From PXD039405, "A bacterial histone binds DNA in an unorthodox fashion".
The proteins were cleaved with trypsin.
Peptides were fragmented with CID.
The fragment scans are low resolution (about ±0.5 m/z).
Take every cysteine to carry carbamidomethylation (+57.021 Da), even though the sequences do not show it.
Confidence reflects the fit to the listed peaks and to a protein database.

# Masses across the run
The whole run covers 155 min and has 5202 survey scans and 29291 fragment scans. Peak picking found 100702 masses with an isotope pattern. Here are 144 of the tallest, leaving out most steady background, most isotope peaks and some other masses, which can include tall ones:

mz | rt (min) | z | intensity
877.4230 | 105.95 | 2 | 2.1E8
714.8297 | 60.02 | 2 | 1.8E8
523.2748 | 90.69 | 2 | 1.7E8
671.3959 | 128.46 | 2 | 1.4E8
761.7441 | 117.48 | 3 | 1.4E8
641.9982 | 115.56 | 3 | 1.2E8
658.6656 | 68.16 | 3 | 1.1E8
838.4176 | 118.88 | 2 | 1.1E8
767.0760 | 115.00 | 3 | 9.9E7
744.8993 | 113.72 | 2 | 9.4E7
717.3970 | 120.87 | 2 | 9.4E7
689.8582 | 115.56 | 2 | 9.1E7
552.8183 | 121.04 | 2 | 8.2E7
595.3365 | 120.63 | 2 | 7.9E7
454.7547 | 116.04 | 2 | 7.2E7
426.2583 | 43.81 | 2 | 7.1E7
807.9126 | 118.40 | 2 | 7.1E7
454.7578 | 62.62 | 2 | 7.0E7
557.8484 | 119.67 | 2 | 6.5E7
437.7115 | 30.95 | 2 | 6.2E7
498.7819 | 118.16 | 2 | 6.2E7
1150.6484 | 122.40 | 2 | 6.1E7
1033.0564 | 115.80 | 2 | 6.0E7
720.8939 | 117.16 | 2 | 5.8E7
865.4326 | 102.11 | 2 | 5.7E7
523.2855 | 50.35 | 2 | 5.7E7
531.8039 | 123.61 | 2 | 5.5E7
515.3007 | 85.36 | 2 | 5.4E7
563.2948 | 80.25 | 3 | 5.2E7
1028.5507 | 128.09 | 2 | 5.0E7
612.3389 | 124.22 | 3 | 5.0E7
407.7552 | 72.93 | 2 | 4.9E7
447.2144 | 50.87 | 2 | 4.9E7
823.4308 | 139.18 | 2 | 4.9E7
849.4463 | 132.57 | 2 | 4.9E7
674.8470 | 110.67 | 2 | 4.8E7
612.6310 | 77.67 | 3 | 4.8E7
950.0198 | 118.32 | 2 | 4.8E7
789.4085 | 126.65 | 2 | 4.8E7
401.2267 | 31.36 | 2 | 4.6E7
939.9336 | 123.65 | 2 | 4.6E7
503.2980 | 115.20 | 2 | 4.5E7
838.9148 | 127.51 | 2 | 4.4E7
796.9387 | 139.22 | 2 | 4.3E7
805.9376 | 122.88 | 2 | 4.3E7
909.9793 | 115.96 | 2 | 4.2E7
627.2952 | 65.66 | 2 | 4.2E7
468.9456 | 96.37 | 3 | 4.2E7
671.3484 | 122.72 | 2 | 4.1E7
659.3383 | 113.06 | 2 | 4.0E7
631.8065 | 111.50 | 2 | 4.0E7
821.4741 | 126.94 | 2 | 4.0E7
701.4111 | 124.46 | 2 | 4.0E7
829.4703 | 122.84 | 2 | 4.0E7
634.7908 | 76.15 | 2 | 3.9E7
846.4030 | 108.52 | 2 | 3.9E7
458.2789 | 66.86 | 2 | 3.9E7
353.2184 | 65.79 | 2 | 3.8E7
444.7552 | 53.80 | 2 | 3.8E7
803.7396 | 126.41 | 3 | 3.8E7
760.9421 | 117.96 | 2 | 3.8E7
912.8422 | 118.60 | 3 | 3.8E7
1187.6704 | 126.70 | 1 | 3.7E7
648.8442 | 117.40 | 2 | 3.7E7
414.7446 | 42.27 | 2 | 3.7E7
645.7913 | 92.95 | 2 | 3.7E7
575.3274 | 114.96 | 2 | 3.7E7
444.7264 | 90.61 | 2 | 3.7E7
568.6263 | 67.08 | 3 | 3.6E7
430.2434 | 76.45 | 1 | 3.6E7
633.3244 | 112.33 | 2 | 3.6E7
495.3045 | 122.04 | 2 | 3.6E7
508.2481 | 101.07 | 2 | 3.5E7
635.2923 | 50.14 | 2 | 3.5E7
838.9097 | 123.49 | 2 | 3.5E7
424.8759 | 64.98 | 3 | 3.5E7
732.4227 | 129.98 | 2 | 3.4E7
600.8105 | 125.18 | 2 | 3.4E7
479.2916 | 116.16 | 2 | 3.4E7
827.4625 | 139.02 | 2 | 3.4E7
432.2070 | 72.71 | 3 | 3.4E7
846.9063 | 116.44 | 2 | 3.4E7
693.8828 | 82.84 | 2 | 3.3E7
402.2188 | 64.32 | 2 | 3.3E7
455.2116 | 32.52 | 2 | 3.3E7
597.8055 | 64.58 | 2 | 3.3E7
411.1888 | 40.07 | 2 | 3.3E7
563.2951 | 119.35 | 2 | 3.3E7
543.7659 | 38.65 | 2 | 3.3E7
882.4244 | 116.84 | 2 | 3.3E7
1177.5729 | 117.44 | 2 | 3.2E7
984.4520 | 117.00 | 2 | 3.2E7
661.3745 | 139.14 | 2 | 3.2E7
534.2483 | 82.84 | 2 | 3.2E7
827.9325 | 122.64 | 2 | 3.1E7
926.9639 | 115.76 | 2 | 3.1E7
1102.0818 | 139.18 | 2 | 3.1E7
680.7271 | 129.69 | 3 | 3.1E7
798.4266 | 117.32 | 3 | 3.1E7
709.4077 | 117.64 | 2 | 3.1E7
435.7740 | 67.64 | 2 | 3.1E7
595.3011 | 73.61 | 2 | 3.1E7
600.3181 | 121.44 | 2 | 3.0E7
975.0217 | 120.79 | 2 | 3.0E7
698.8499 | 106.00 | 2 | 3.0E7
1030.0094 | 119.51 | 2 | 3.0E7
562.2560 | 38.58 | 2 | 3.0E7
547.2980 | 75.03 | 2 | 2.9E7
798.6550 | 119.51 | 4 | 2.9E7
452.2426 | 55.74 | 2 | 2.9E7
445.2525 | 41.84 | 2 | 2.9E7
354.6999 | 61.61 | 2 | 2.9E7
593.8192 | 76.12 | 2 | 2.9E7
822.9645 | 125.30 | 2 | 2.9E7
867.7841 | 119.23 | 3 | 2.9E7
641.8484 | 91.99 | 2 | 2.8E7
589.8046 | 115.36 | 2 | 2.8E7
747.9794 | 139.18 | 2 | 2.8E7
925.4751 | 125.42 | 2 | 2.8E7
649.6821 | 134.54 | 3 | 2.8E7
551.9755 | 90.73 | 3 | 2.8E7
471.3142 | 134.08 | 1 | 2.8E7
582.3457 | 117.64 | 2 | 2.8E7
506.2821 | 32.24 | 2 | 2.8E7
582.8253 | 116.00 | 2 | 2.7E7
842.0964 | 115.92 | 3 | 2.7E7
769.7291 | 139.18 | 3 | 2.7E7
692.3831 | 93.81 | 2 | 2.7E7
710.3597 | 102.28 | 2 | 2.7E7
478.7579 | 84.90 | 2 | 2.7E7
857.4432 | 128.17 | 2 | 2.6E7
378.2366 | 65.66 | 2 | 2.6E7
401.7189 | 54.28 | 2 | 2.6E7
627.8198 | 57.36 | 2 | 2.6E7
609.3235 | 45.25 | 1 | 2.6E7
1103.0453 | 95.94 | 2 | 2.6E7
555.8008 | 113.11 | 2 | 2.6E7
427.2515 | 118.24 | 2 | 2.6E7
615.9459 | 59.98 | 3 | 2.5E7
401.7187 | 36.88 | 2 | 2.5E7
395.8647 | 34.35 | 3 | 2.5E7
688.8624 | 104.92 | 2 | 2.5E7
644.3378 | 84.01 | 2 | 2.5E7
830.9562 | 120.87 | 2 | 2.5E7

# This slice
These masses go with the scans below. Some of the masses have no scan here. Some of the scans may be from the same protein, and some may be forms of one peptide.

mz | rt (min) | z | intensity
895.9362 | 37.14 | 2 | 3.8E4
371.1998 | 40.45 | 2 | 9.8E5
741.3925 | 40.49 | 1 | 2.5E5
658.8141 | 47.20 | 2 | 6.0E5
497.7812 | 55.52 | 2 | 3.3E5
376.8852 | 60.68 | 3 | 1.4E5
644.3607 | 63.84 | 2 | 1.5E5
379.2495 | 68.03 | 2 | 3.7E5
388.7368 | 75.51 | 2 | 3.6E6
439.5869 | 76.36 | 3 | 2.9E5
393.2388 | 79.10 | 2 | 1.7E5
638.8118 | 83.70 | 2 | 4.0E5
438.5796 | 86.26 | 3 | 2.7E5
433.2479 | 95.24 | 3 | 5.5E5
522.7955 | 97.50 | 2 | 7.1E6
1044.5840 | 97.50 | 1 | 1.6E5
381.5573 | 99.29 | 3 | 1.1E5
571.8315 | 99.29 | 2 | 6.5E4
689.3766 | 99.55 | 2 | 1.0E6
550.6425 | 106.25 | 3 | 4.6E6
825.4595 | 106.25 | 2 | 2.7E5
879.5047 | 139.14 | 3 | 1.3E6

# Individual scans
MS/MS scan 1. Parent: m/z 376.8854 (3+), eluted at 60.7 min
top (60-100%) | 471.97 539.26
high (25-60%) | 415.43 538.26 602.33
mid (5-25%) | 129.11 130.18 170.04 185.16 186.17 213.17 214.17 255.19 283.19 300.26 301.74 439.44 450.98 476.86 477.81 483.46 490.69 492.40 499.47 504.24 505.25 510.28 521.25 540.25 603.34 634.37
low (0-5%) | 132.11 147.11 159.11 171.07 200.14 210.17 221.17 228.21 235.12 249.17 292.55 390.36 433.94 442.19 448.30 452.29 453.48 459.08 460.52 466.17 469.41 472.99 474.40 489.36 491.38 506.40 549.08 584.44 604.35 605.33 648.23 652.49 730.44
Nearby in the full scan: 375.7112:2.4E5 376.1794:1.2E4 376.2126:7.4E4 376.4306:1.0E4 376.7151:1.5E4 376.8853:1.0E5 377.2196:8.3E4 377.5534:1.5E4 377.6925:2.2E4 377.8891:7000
Candidates, best first:
* WLVKPGDSVK [0.99]
Ions assigned: 147.11 is y1; 448.30 is y4; 602.33 is y6; 301.74 is y6²⁺; 730.44 is y7; 415.43 is y8²⁺; 471.97 is y9²⁺; 300.26 is b2; 129.11 is y1-H2O; 603.34 is y6 13C

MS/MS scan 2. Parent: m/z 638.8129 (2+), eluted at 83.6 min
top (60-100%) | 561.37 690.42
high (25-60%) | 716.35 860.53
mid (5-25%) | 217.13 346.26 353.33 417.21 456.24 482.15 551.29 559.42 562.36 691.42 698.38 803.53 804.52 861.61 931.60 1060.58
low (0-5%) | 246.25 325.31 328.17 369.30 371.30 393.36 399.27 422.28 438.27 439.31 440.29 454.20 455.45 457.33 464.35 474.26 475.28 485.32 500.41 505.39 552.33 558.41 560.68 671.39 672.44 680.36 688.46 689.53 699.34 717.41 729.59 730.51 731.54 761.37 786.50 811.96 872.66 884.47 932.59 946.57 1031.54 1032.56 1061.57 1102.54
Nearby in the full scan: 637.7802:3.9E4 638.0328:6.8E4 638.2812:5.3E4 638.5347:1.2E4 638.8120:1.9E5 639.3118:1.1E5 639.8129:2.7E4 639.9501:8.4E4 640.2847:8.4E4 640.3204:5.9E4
Candidates, best first:
* SEEAGLEPAFAR [0.99]
Ions assigned: 246.25 is y2; 393.36 is y3; 464.35 is y4; 561.37 is y5; 690.42 is y6; 803.53 is y7; 860.53 is y8; 931.60 is y9; 1060.58 is y10; 217.13 is b2; 346.26 is b3; 417.21 is b4; 474.26 is b5; 716.35 is b7; 884.47 is b9; 1031.54 is b10; 1102.54 is b11; 672.44 is y6-H2O; 786.50 is y7-NH3; 328.17 is b3-H2O; 399.27 is b4-H2O; 456.24 is b5-H2O; 698.38 is b7-H2O; 457.33 is b5-H2O 13C; 562.36 is y5 13C; 691.42 is y6 13C; 699.34 is b7-H2O 13C; 717.41 is b7 13C; 804.52 is y7 13C; 861.61 is y8 13C; 932.59 is y9 13C; 1032.56 is b10 13C; 1061.57 is y10 13C

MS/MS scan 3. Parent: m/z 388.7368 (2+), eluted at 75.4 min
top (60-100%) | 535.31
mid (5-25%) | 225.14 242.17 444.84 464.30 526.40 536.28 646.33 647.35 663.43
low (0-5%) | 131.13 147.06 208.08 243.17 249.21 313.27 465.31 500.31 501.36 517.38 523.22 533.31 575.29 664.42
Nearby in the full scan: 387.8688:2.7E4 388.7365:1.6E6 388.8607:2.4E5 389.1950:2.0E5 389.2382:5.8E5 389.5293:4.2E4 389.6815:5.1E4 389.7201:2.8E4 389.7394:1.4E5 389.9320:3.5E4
Candidates, best first:
* LQAFGLK [0.99]
Ions assigned: 464.30 is y4; 535.31 is y5; 663.43 is y6; 242.17 is b2; 313.27 is b3; 646.33 is y6-NH3; 225.14 is b2-NH3; 500.31 is b5-NH3; 465.31 is y4 13C; 536.28 is y5 13C; 647.35 is y6-NH3 13C; 664.42 is y6 13C

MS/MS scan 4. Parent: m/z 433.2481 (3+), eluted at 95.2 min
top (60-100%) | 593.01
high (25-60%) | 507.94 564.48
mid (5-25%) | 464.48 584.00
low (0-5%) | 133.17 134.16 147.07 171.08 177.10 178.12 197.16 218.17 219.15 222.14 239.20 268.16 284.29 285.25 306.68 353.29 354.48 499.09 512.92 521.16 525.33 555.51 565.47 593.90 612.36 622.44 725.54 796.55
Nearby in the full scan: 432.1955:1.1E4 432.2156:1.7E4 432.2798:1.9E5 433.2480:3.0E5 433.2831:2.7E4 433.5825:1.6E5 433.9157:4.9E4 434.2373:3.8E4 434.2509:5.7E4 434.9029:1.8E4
Candidates, best first:
* LGLSMALSHLQK [0.99]
Ions assigned: 612.36 is y5; 796.55 is y7; 464.48 is y8²⁺; 507.94 is y9²⁺; 564.48 is y10²⁺; 593.01 is y11²⁺; 171.08 is b2; 584.00 is y11-H2O²⁺

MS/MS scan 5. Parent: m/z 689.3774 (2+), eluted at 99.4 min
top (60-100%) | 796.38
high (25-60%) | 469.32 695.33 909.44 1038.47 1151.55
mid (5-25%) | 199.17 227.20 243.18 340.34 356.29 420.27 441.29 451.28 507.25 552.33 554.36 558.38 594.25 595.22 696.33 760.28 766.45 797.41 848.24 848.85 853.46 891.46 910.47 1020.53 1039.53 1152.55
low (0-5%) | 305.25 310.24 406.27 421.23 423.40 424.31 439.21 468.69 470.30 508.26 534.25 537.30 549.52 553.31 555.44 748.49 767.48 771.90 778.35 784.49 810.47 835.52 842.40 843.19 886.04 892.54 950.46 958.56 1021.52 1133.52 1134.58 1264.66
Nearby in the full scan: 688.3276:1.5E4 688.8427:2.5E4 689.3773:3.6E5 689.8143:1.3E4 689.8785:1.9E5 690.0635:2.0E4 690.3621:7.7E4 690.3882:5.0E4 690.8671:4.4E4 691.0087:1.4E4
Candidates, best first:
* ILLELTTSSDSAK [0.99]
Ions assigned: 305.25 is y3; 420.27 is y4; 507.25 is y5; 594.25 is y6; 695.33 is y7; 796.38 is y8; 909.44 is y9; 1038.47 is y10; 1151.55 is y11; 1264.66 is y12; 227.20 is b2; 340.34 is b3; 469.32 is b4; 784.49 is b7; 958.56 is b9; 778.35 is y8-H2O; 891.46 is y9-H2O; 1020.53 is y10-H2O; 1133.52 is y11-H2O; 451.28 is b4-H2O; 766.45 is b7-H2O; 853.46 is b8-H2O; 199.17 is a2; 441.29 is a4; 554.36 is a5; 421.23 is y4 13C; 470.30 is b4 13C; 508.26 is y5 13C; 595.22 is y6 13C; 696.33 is y7 13C; 767.48 is b7-H2O 13C; 797.41 is y8 13C; 892.54 is y9-H2O 13C; 910.47 is y9 13C; 1039.53 is y10 13C; 1152.55 is y11 13C

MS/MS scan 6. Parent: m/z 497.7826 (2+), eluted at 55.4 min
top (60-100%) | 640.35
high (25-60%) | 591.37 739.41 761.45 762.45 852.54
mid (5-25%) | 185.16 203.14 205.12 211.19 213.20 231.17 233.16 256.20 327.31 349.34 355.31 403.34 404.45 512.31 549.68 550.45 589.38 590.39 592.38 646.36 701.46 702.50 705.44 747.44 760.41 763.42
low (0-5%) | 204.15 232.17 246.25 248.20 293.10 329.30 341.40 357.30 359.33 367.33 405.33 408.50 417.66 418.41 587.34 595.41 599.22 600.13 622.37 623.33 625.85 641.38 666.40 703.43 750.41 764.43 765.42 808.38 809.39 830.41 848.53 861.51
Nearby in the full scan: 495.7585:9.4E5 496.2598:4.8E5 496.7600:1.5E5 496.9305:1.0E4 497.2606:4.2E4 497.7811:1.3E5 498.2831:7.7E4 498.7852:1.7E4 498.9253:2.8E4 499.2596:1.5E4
Candidates, best first:
* AALVQYTTK [0.99]
Ions assigned: 248.20 is y2; 349.34 is y3; 512.31 is y4; 640.35 is y5; 739.41 is y6; 852.54 is y7; 256.20 is b3; 355.31 is b4; 646.36 is b6; 747.44 is b7; 848.53 is b8; 231.17 is y2-NH3; 622.37 is y5-H2O; 623.33 is y5-NH3; 830.41 is b8-H2O; 327.31 is a4; 641.38 is y5 13C

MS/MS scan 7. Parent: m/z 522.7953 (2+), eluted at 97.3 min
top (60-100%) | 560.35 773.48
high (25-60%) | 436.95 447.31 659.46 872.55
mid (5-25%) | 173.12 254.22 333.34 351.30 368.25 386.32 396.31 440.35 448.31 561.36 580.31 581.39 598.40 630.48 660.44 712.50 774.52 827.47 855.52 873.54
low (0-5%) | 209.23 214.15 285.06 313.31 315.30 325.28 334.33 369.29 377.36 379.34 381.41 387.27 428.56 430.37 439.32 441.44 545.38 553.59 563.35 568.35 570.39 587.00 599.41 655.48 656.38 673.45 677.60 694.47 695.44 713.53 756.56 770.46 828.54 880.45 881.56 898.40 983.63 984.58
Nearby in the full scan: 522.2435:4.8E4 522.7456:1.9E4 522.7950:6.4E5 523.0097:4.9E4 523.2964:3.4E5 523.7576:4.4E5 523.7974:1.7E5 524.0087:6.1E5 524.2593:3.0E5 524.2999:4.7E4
Candidates, best first:
* ATVNVLNWK [0.99]
Ions assigned: 333.34 is y2; 447.31 is y3; 560.35 is y4; 659.46 is y5; 773.48 is y6; 872.55 is y7; 436.95 is y7²⁺; 173.12 is b2; 386.32 is b4; 598.40 is b6; 712.50 is b7; 898.40 is b8; 430.37 is y3-NH3; 855.52 is y7-NH3; 254.22 is b3-H2O; 368.25 is b4-H2O; 580.31 is b6-H2O; 694.47 is b7-H2O; 695.44 is b7-NH3; 881.56 is b8-NH3; 570.39 is a6; 448.31 is y3 13C; 561.36 is y4 13C; 599.41 is b6 13C; 660.44 is y5 13C; 713.53 is b7 13C; 774.52 is y6 13C; 873.54 is y7 13C

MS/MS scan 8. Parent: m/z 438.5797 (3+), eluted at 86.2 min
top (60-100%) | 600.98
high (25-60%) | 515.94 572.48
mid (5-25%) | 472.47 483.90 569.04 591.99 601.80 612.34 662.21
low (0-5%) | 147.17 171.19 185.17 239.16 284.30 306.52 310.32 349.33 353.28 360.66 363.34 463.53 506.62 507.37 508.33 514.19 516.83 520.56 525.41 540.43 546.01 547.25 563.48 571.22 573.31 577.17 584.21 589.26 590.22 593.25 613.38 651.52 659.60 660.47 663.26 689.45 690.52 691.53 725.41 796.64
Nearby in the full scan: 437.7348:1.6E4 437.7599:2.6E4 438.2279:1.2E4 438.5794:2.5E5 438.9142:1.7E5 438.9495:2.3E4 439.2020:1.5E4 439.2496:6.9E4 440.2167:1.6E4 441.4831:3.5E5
Against scan 4, the neutral mass is about 15.99 Da heavier. The peaks in common include that scan's b2 and y5. Shifted by that mass, divided by the ion's charge: that scan's y8²⁺ to 472.47, y9²⁺ to 515.94, y10²⁺ to 572.48, y11²⁺ to 600.98.
Candidates, best first:
* LGLSM(ox)ALSHLQK [0.99]
Ions assigned: 612.34 is y5; 472.47 is y8²⁺; 515.94 is y9²⁺; 572.48 is y10²⁺; 600.98 is y11²⁺; 171.19 is b2; 589.26 is b6; 563.48 is y10-H2O²⁺; 591.99 is y11-H2O²⁺; 590.22 is b6 13C; 613.38 is y5 13C

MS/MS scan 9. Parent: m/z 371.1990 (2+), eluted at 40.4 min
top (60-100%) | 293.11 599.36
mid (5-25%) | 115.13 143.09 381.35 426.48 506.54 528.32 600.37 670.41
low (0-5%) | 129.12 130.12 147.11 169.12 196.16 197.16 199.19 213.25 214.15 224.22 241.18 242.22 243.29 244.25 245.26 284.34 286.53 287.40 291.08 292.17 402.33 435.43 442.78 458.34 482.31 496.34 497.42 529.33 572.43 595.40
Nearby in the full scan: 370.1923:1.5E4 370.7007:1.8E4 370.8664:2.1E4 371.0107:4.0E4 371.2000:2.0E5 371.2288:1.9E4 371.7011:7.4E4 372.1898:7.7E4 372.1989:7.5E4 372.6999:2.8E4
Candidates, best first:
* AAAFYAK [0.99]
Ions assigned: 147.11 is y1; 381.35 is y3; 528.32 is y4; 599.36 is y5; 670.41 is y6; 143.09 is b2; 214.15 is b3; 129.12 is y1-H2O; 196.16 is b3-H2O; 115.13 is a2; 529.33 is y4 13C; 600.37 is y5 13C

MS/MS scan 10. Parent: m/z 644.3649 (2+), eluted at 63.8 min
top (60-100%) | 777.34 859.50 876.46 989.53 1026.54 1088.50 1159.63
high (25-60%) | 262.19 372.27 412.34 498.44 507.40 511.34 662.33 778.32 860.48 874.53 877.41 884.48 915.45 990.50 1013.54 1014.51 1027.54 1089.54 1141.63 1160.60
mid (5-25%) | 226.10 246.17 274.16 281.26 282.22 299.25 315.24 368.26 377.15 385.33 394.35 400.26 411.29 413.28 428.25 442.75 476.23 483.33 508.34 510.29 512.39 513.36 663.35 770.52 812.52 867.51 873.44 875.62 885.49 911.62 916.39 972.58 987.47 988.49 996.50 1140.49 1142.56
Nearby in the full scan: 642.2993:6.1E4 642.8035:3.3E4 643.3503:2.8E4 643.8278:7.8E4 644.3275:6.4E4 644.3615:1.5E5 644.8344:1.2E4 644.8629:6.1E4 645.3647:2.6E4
Candidates, best first:
* KAVLVDSVVDDK [0.90]
Ions assigned: 262.19 is y2; 377.15 is y3; 476.23 is y4; 662.33 is y6; 777.34 is y7; 876.46 is y8; 989.53 is y9; 1088.50 is y10; 1159.63 is y11; 299.25 is b3; 412.34 is b4; 511.34 is b5; 812.52 is b8; 911.62 is b9; 1026.54 is b10; 1141.63 is b11; 281.26 is b3-H2O; 394.35 is b4-H2O; 483.33 is a5; 512.39 is b5 13C; 663.35 is y6 13C; 778.32 is y7 13C; 877.41 is y8 13C; 990.50 is y9 13C; 1027.54 is b10 13C; 1089.54 is y10 13C; 1160.60 is y11 13C

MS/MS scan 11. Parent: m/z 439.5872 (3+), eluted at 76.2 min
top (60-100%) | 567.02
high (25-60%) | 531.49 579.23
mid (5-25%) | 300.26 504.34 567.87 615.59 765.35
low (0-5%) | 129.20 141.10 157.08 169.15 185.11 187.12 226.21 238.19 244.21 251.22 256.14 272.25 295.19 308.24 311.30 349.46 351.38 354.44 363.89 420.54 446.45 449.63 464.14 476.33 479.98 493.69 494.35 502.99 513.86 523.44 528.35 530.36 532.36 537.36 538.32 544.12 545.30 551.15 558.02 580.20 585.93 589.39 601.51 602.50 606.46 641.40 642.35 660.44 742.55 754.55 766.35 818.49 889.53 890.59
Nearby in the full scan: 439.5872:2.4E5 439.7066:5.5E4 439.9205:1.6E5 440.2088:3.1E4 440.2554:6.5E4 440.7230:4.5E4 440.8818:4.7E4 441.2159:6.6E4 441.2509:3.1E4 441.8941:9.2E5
Candidates, best first:
* SPAGLHLHIFPK [0.99]
Ions assigned: 244.21 is y2; 504.34 is y4; 641.40 is y5; 446.45 is y7²⁺; 502.99 is y8²⁺; 531.49 is y9²⁺; 567.02 is y10²⁺; 615.59 is y11²⁺; 185.11 is b2; 537.36 is b10²⁺; 585.93 is b11²⁺; 226.21 is y2-H2O; 238.19 is b3-H2O; 545.30 is b6-H2O; 642.35 is y5 13C

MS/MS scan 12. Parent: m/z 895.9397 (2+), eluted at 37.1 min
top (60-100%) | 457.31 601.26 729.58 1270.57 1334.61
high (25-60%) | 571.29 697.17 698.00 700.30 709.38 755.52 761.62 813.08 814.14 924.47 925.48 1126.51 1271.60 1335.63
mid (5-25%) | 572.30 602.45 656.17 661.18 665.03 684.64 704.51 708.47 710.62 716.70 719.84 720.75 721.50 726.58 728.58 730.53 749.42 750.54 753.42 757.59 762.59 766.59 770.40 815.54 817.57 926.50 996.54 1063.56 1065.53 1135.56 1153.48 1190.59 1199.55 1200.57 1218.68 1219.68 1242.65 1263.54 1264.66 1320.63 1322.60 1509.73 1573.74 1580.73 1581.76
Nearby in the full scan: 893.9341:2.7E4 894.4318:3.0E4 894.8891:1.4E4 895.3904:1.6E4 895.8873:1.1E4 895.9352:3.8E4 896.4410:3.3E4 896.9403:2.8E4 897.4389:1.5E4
Candidates, best first:
* VTREDVM(ox)SSGGGAAPAAAK [0.90]
Ions assigned: 457.31 is y5; 656.17 is y8; 770.40 is y10; 1190.59 is y14; 601.26 is b5; 700.30 is b6; 1135.56 is b11; 1263.54 is b13; 1334.61 is b14; 1573.74 is b17; 753.42 is y10-NH3; 602.45 is b5 13C; 1264.66 is b13 13C; 1335.63 is b14 13C

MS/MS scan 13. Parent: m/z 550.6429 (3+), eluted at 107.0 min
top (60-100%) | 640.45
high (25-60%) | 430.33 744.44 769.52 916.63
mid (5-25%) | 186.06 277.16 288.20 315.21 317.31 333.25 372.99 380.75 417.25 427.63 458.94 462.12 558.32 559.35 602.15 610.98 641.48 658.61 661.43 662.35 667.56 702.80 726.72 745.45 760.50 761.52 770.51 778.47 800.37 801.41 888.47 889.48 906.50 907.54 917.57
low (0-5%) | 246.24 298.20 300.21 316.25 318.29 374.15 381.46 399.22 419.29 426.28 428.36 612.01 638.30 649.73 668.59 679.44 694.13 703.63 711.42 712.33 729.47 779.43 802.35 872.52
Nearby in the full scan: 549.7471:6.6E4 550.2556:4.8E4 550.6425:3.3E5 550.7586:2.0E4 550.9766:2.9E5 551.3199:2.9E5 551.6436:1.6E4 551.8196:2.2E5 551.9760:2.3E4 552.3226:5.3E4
Candidates, best first:
* EVLHTVVQWQLAAR [0.99]
Ions assigned: 246.24 is y2; 317.31 is y3; 430.33 is y4; 558.32 is y5; 744.44 is y6; 372.99 is y6²⁺; 872.52 is y7; 711.42 is y12²⁺; 679.44 is b6; 778.47 is b7; 906.50 is b8; 610.98 is b10²⁺; 667.56 is b11²⁺; 300.21 is y3-NH3; 661.43 is b6-H2O; 760.50 is b7-H2O; 888.47 is b8-H2O; 658.61 is b11-H2O²⁺; 559.35 is y5 13C; 662.35 is b6-H2O 13C; 745.45 is y6 13C; 761.52 is b7-H2O 13C; 779.43 is b7 13C; 907.54 is b8 13C

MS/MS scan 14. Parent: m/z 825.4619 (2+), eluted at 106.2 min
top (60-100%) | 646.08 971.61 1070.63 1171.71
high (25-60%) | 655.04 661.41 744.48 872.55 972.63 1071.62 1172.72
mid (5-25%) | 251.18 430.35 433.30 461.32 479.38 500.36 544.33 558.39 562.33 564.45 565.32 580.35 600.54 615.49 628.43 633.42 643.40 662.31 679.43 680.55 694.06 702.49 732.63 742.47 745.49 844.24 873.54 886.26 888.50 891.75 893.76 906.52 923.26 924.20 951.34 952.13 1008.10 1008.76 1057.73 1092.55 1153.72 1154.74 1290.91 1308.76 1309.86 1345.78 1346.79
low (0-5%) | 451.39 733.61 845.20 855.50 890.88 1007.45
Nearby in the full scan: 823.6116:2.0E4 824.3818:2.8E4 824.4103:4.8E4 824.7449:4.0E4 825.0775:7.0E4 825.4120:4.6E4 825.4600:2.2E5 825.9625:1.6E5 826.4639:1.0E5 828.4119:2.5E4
The same neutral mass as scan 13, in a different charge state. The peaks in common include that scan's b6, b8, y4, y5, y6 and y7.
Candidates, best first:
* EVLHTVVQWQLAAR [0.99]
Ions assigned: 430.35 is y4; 558.39 is y5; 744.48 is y6; 872.55 is y7; 971.61 is y8; 1070.63 is y9; 1171.71 is y10; 1308.76 is y11; 655.04 is y11²⁺; 479.38 is b4; 580.35 is b5; 679.43 is b6; 906.52 is b8; 1092.55 is b9; 855.50 is y7-NH3; 1153.72 is y10-H2O; 646.08 is y11-H2O²⁺; 702.49 is y12-H2O²⁺; 461.32 is b4-H2O; 562.33 is b5-H2O; 661.41 is b6-H2O; 888.50 is b8-H2O; 451.39 is a4; 662.31 is b6-H2O 13C; 680.55 is b6 13C; 745.49 is y6 13C; 873.54 is y7 13C; 972.63 is y8 13C; 1071.62 is y9 13C; 1154.74 is y10-H2O 13C; 1172.72 is y10 13C; 1309.86 is y11 13C

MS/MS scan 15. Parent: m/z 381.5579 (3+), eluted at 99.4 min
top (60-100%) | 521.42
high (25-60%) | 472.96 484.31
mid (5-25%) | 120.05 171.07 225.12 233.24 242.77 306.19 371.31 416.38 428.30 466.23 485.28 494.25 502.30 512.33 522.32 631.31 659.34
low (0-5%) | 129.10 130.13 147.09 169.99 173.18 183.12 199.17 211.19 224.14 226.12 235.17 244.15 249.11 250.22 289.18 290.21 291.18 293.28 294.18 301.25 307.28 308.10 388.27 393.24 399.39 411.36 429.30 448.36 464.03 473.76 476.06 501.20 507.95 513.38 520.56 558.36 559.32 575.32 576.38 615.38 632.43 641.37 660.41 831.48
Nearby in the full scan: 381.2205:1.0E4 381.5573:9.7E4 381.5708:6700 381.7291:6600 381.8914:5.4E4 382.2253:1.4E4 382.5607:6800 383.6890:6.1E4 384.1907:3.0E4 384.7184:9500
Candidates, best first:
* TPLSIFLSHK [0.99]
Ions assigned: 147.09 is y1; 484.31 is y4; 242.77 is y4²⁺; 631.31 is y5; 831.48 is y7; 416.38 is y7²⁺; 472.96 is y8²⁺; 521.42 is y9²⁺; 199.17 is b2; 399.39 is b4; 512.33 is b5; 659.34 is b6; 494.25 is b5-H2O; 120.05 is Imm-F; 485.28 is y4 13C; 513.38 is b5 13C; 632.43 is y5 13C; 660.41 is b6 13C

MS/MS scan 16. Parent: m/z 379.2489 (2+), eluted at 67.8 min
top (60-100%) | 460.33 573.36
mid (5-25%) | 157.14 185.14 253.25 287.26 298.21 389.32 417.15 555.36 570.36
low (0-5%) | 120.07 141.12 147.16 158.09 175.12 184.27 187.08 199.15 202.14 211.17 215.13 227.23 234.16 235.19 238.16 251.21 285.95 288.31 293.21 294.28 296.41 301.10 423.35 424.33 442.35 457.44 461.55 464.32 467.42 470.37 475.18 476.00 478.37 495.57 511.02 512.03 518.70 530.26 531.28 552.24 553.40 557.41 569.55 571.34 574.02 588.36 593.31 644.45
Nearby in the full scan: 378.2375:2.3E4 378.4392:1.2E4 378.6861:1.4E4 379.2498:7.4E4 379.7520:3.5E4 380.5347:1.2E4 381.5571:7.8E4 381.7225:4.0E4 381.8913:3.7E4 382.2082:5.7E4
Candidates, best first:
* ALIATIR [0.98]
Ions assigned: 175.12 is y1; 389.32 is y3; 460.33 is y4; 573.36 is y5; 287.26 is y5²⁺; 185.14 is b2; 298.21 is b3; 555.36 is y5-H2O; 157.14 is a2 or y1-H2O

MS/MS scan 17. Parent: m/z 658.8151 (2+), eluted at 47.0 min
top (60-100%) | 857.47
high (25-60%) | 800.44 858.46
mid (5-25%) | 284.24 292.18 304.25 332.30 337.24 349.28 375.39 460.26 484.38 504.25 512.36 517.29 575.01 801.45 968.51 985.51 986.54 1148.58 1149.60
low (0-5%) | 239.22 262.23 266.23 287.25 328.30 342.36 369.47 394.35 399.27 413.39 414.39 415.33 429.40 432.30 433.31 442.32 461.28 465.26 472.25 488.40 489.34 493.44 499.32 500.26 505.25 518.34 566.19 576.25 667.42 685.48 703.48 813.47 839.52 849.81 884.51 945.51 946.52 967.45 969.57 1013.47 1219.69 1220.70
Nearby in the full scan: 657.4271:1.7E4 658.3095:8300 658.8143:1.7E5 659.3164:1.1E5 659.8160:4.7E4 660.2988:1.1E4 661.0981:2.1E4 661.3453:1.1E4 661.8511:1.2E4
Candidates, best first:
* PAYQGPAGAAEER [0.99]
Ions assigned: 433.31 is y3; 504.25 is y4; 703.48 is y7; 800.44 is y8; 857.47 is y9; 429.40 is y9²⁺; 985.51 is y10; 1148.58 is y11; 575.01 is y11²⁺; 1219.69 is y12; 332.30 is b3; 460.26 is b4; 517.29 is b5; 813.47 is b9; 884.51 is b10; 1013.47 is b11; 287.25 is y2-NH3; 415.33 is y3-H2O; 839.52 is y9-H2O; 967.45 is y10-H2O; 968.51 is y10-NH3; 442.32 is b4-H2O; 499.32 is b5-H2O; 500.26 is b5-NH3; 667.42 is b7-H2O; 432.30 is a4; 304.25 is y2 or a3; 461.28 is b4 13C; 505.25 is y4 13C; 518.34 is b5 13C; 801.45 is y8 13C; 858.46 is y9 13C; 969.57 is y10-NH3 13C; 986.54 is y10 13C; 1149.60 is y11 13C; 1220.70 is y12 13C

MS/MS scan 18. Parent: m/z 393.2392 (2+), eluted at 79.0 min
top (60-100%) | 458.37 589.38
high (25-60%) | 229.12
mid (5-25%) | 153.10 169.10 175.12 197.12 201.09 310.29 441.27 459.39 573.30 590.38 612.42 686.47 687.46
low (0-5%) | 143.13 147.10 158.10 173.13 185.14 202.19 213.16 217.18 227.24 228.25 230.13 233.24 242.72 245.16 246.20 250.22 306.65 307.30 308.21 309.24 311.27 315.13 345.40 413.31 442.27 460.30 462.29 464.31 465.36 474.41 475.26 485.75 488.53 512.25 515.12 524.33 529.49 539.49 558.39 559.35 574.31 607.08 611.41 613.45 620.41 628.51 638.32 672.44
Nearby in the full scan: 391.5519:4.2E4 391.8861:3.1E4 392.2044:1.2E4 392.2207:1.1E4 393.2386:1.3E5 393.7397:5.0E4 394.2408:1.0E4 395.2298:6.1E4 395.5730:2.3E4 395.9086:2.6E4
Candidates, best first:
* VPMIGIR [0.95]
Ions assigned: 175.12 is y1; 458.37 is y4; 589.38 is y5; 686.47 is y6; 197.12 is b2; 611.41 is b6; 158.10 is y1-NH3; 310.29 is b3-H2O; 169.10 is a2; 413.31 is a4; 459.39 is y4 13C; 590.38 is y5 13C; 687.46 is y6 13C

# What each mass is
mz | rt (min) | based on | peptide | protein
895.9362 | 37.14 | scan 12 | VTREDVM(ox)SSGGGAAPAAAK | pdhC
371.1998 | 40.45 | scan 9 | AAAFYAK | PhnB-like domain-containing protein (Q6MLW9)
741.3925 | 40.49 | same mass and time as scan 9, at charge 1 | AAAFYAK | PhnB-like domain-containing protein (Q6MLW9)
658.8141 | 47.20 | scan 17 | PAYQGPAGAAEER | pdhC
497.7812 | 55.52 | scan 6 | AALVQYTTK | Bd1093
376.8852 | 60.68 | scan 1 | WLVKPGDSVK | pdhC
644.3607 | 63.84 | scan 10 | KAVLVDSVVDDK | rplD
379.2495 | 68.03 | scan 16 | ALIATIR | pdhC
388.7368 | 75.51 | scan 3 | LQAFGLK | rplD
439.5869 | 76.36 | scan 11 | SPAGLHLHIFPK | cinA
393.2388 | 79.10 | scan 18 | VPMIGIR | pdhC
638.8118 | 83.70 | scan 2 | SEEAGLEPAFAR | cinA
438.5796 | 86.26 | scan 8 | LGLSM(ox)ALSHLQK | rplD
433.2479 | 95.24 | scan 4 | LGLSMALSHLQK | rplD
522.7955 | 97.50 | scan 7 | ATVNVLNWK | rplD
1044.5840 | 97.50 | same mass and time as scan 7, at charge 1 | ATVNVLNWK | rplD
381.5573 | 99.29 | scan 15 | TPLSIFLSHK | Bd1093
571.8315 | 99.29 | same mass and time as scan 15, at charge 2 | TPLSIFLSHK | Bd1093
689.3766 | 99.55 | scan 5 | ILLELTTSSDSAK | PhnB-like domain-containing protein (Q6MLW9)
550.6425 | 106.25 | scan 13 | EVLHTVVQWQLAAR | rplD
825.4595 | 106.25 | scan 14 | EVLHTVVQWQLAAR | rplD
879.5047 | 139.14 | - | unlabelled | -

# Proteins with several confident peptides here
- Scans 1, 12, 16, 17 and 18: 5 peptides of Dihydrolipoamide acetyltransferase component of pyruvate dehydrogenase complex (pdhC, Q6MPR6). These scans cover residues 139-148, 271-289, 302-321 and 376-382 of its 543 residues.
- Scans 2 and 11: 2 peptides of Nucleotide-utilizing enzyme (cinA, Q6MNP3). These scans cover residues 109-120 and 189-200 of its 249 residues.
- Scans 3, 4, 7, 8, 10, 13 and 14: 5 peptides of Large ribosomal subunit protein uL4 (rplD, P61061). These scans cover residues 2-10, 31-44, 108-119 and 142-160 of its 209 residues.
- Scans 5 and 9: 2 peptides of PhnB-like domain-containing protein (Bd1884, Q6MLW9). These scans cover residues 18-24 and 122-134 of its 159 residues.
- Scans 6 and 15: 2 peptides of Putative pyruvate, phosphate dikinase regulatory protein (Bd1093, Q6MNY2). These scans cover residues 27-35 and 160-169 of its 281 residues.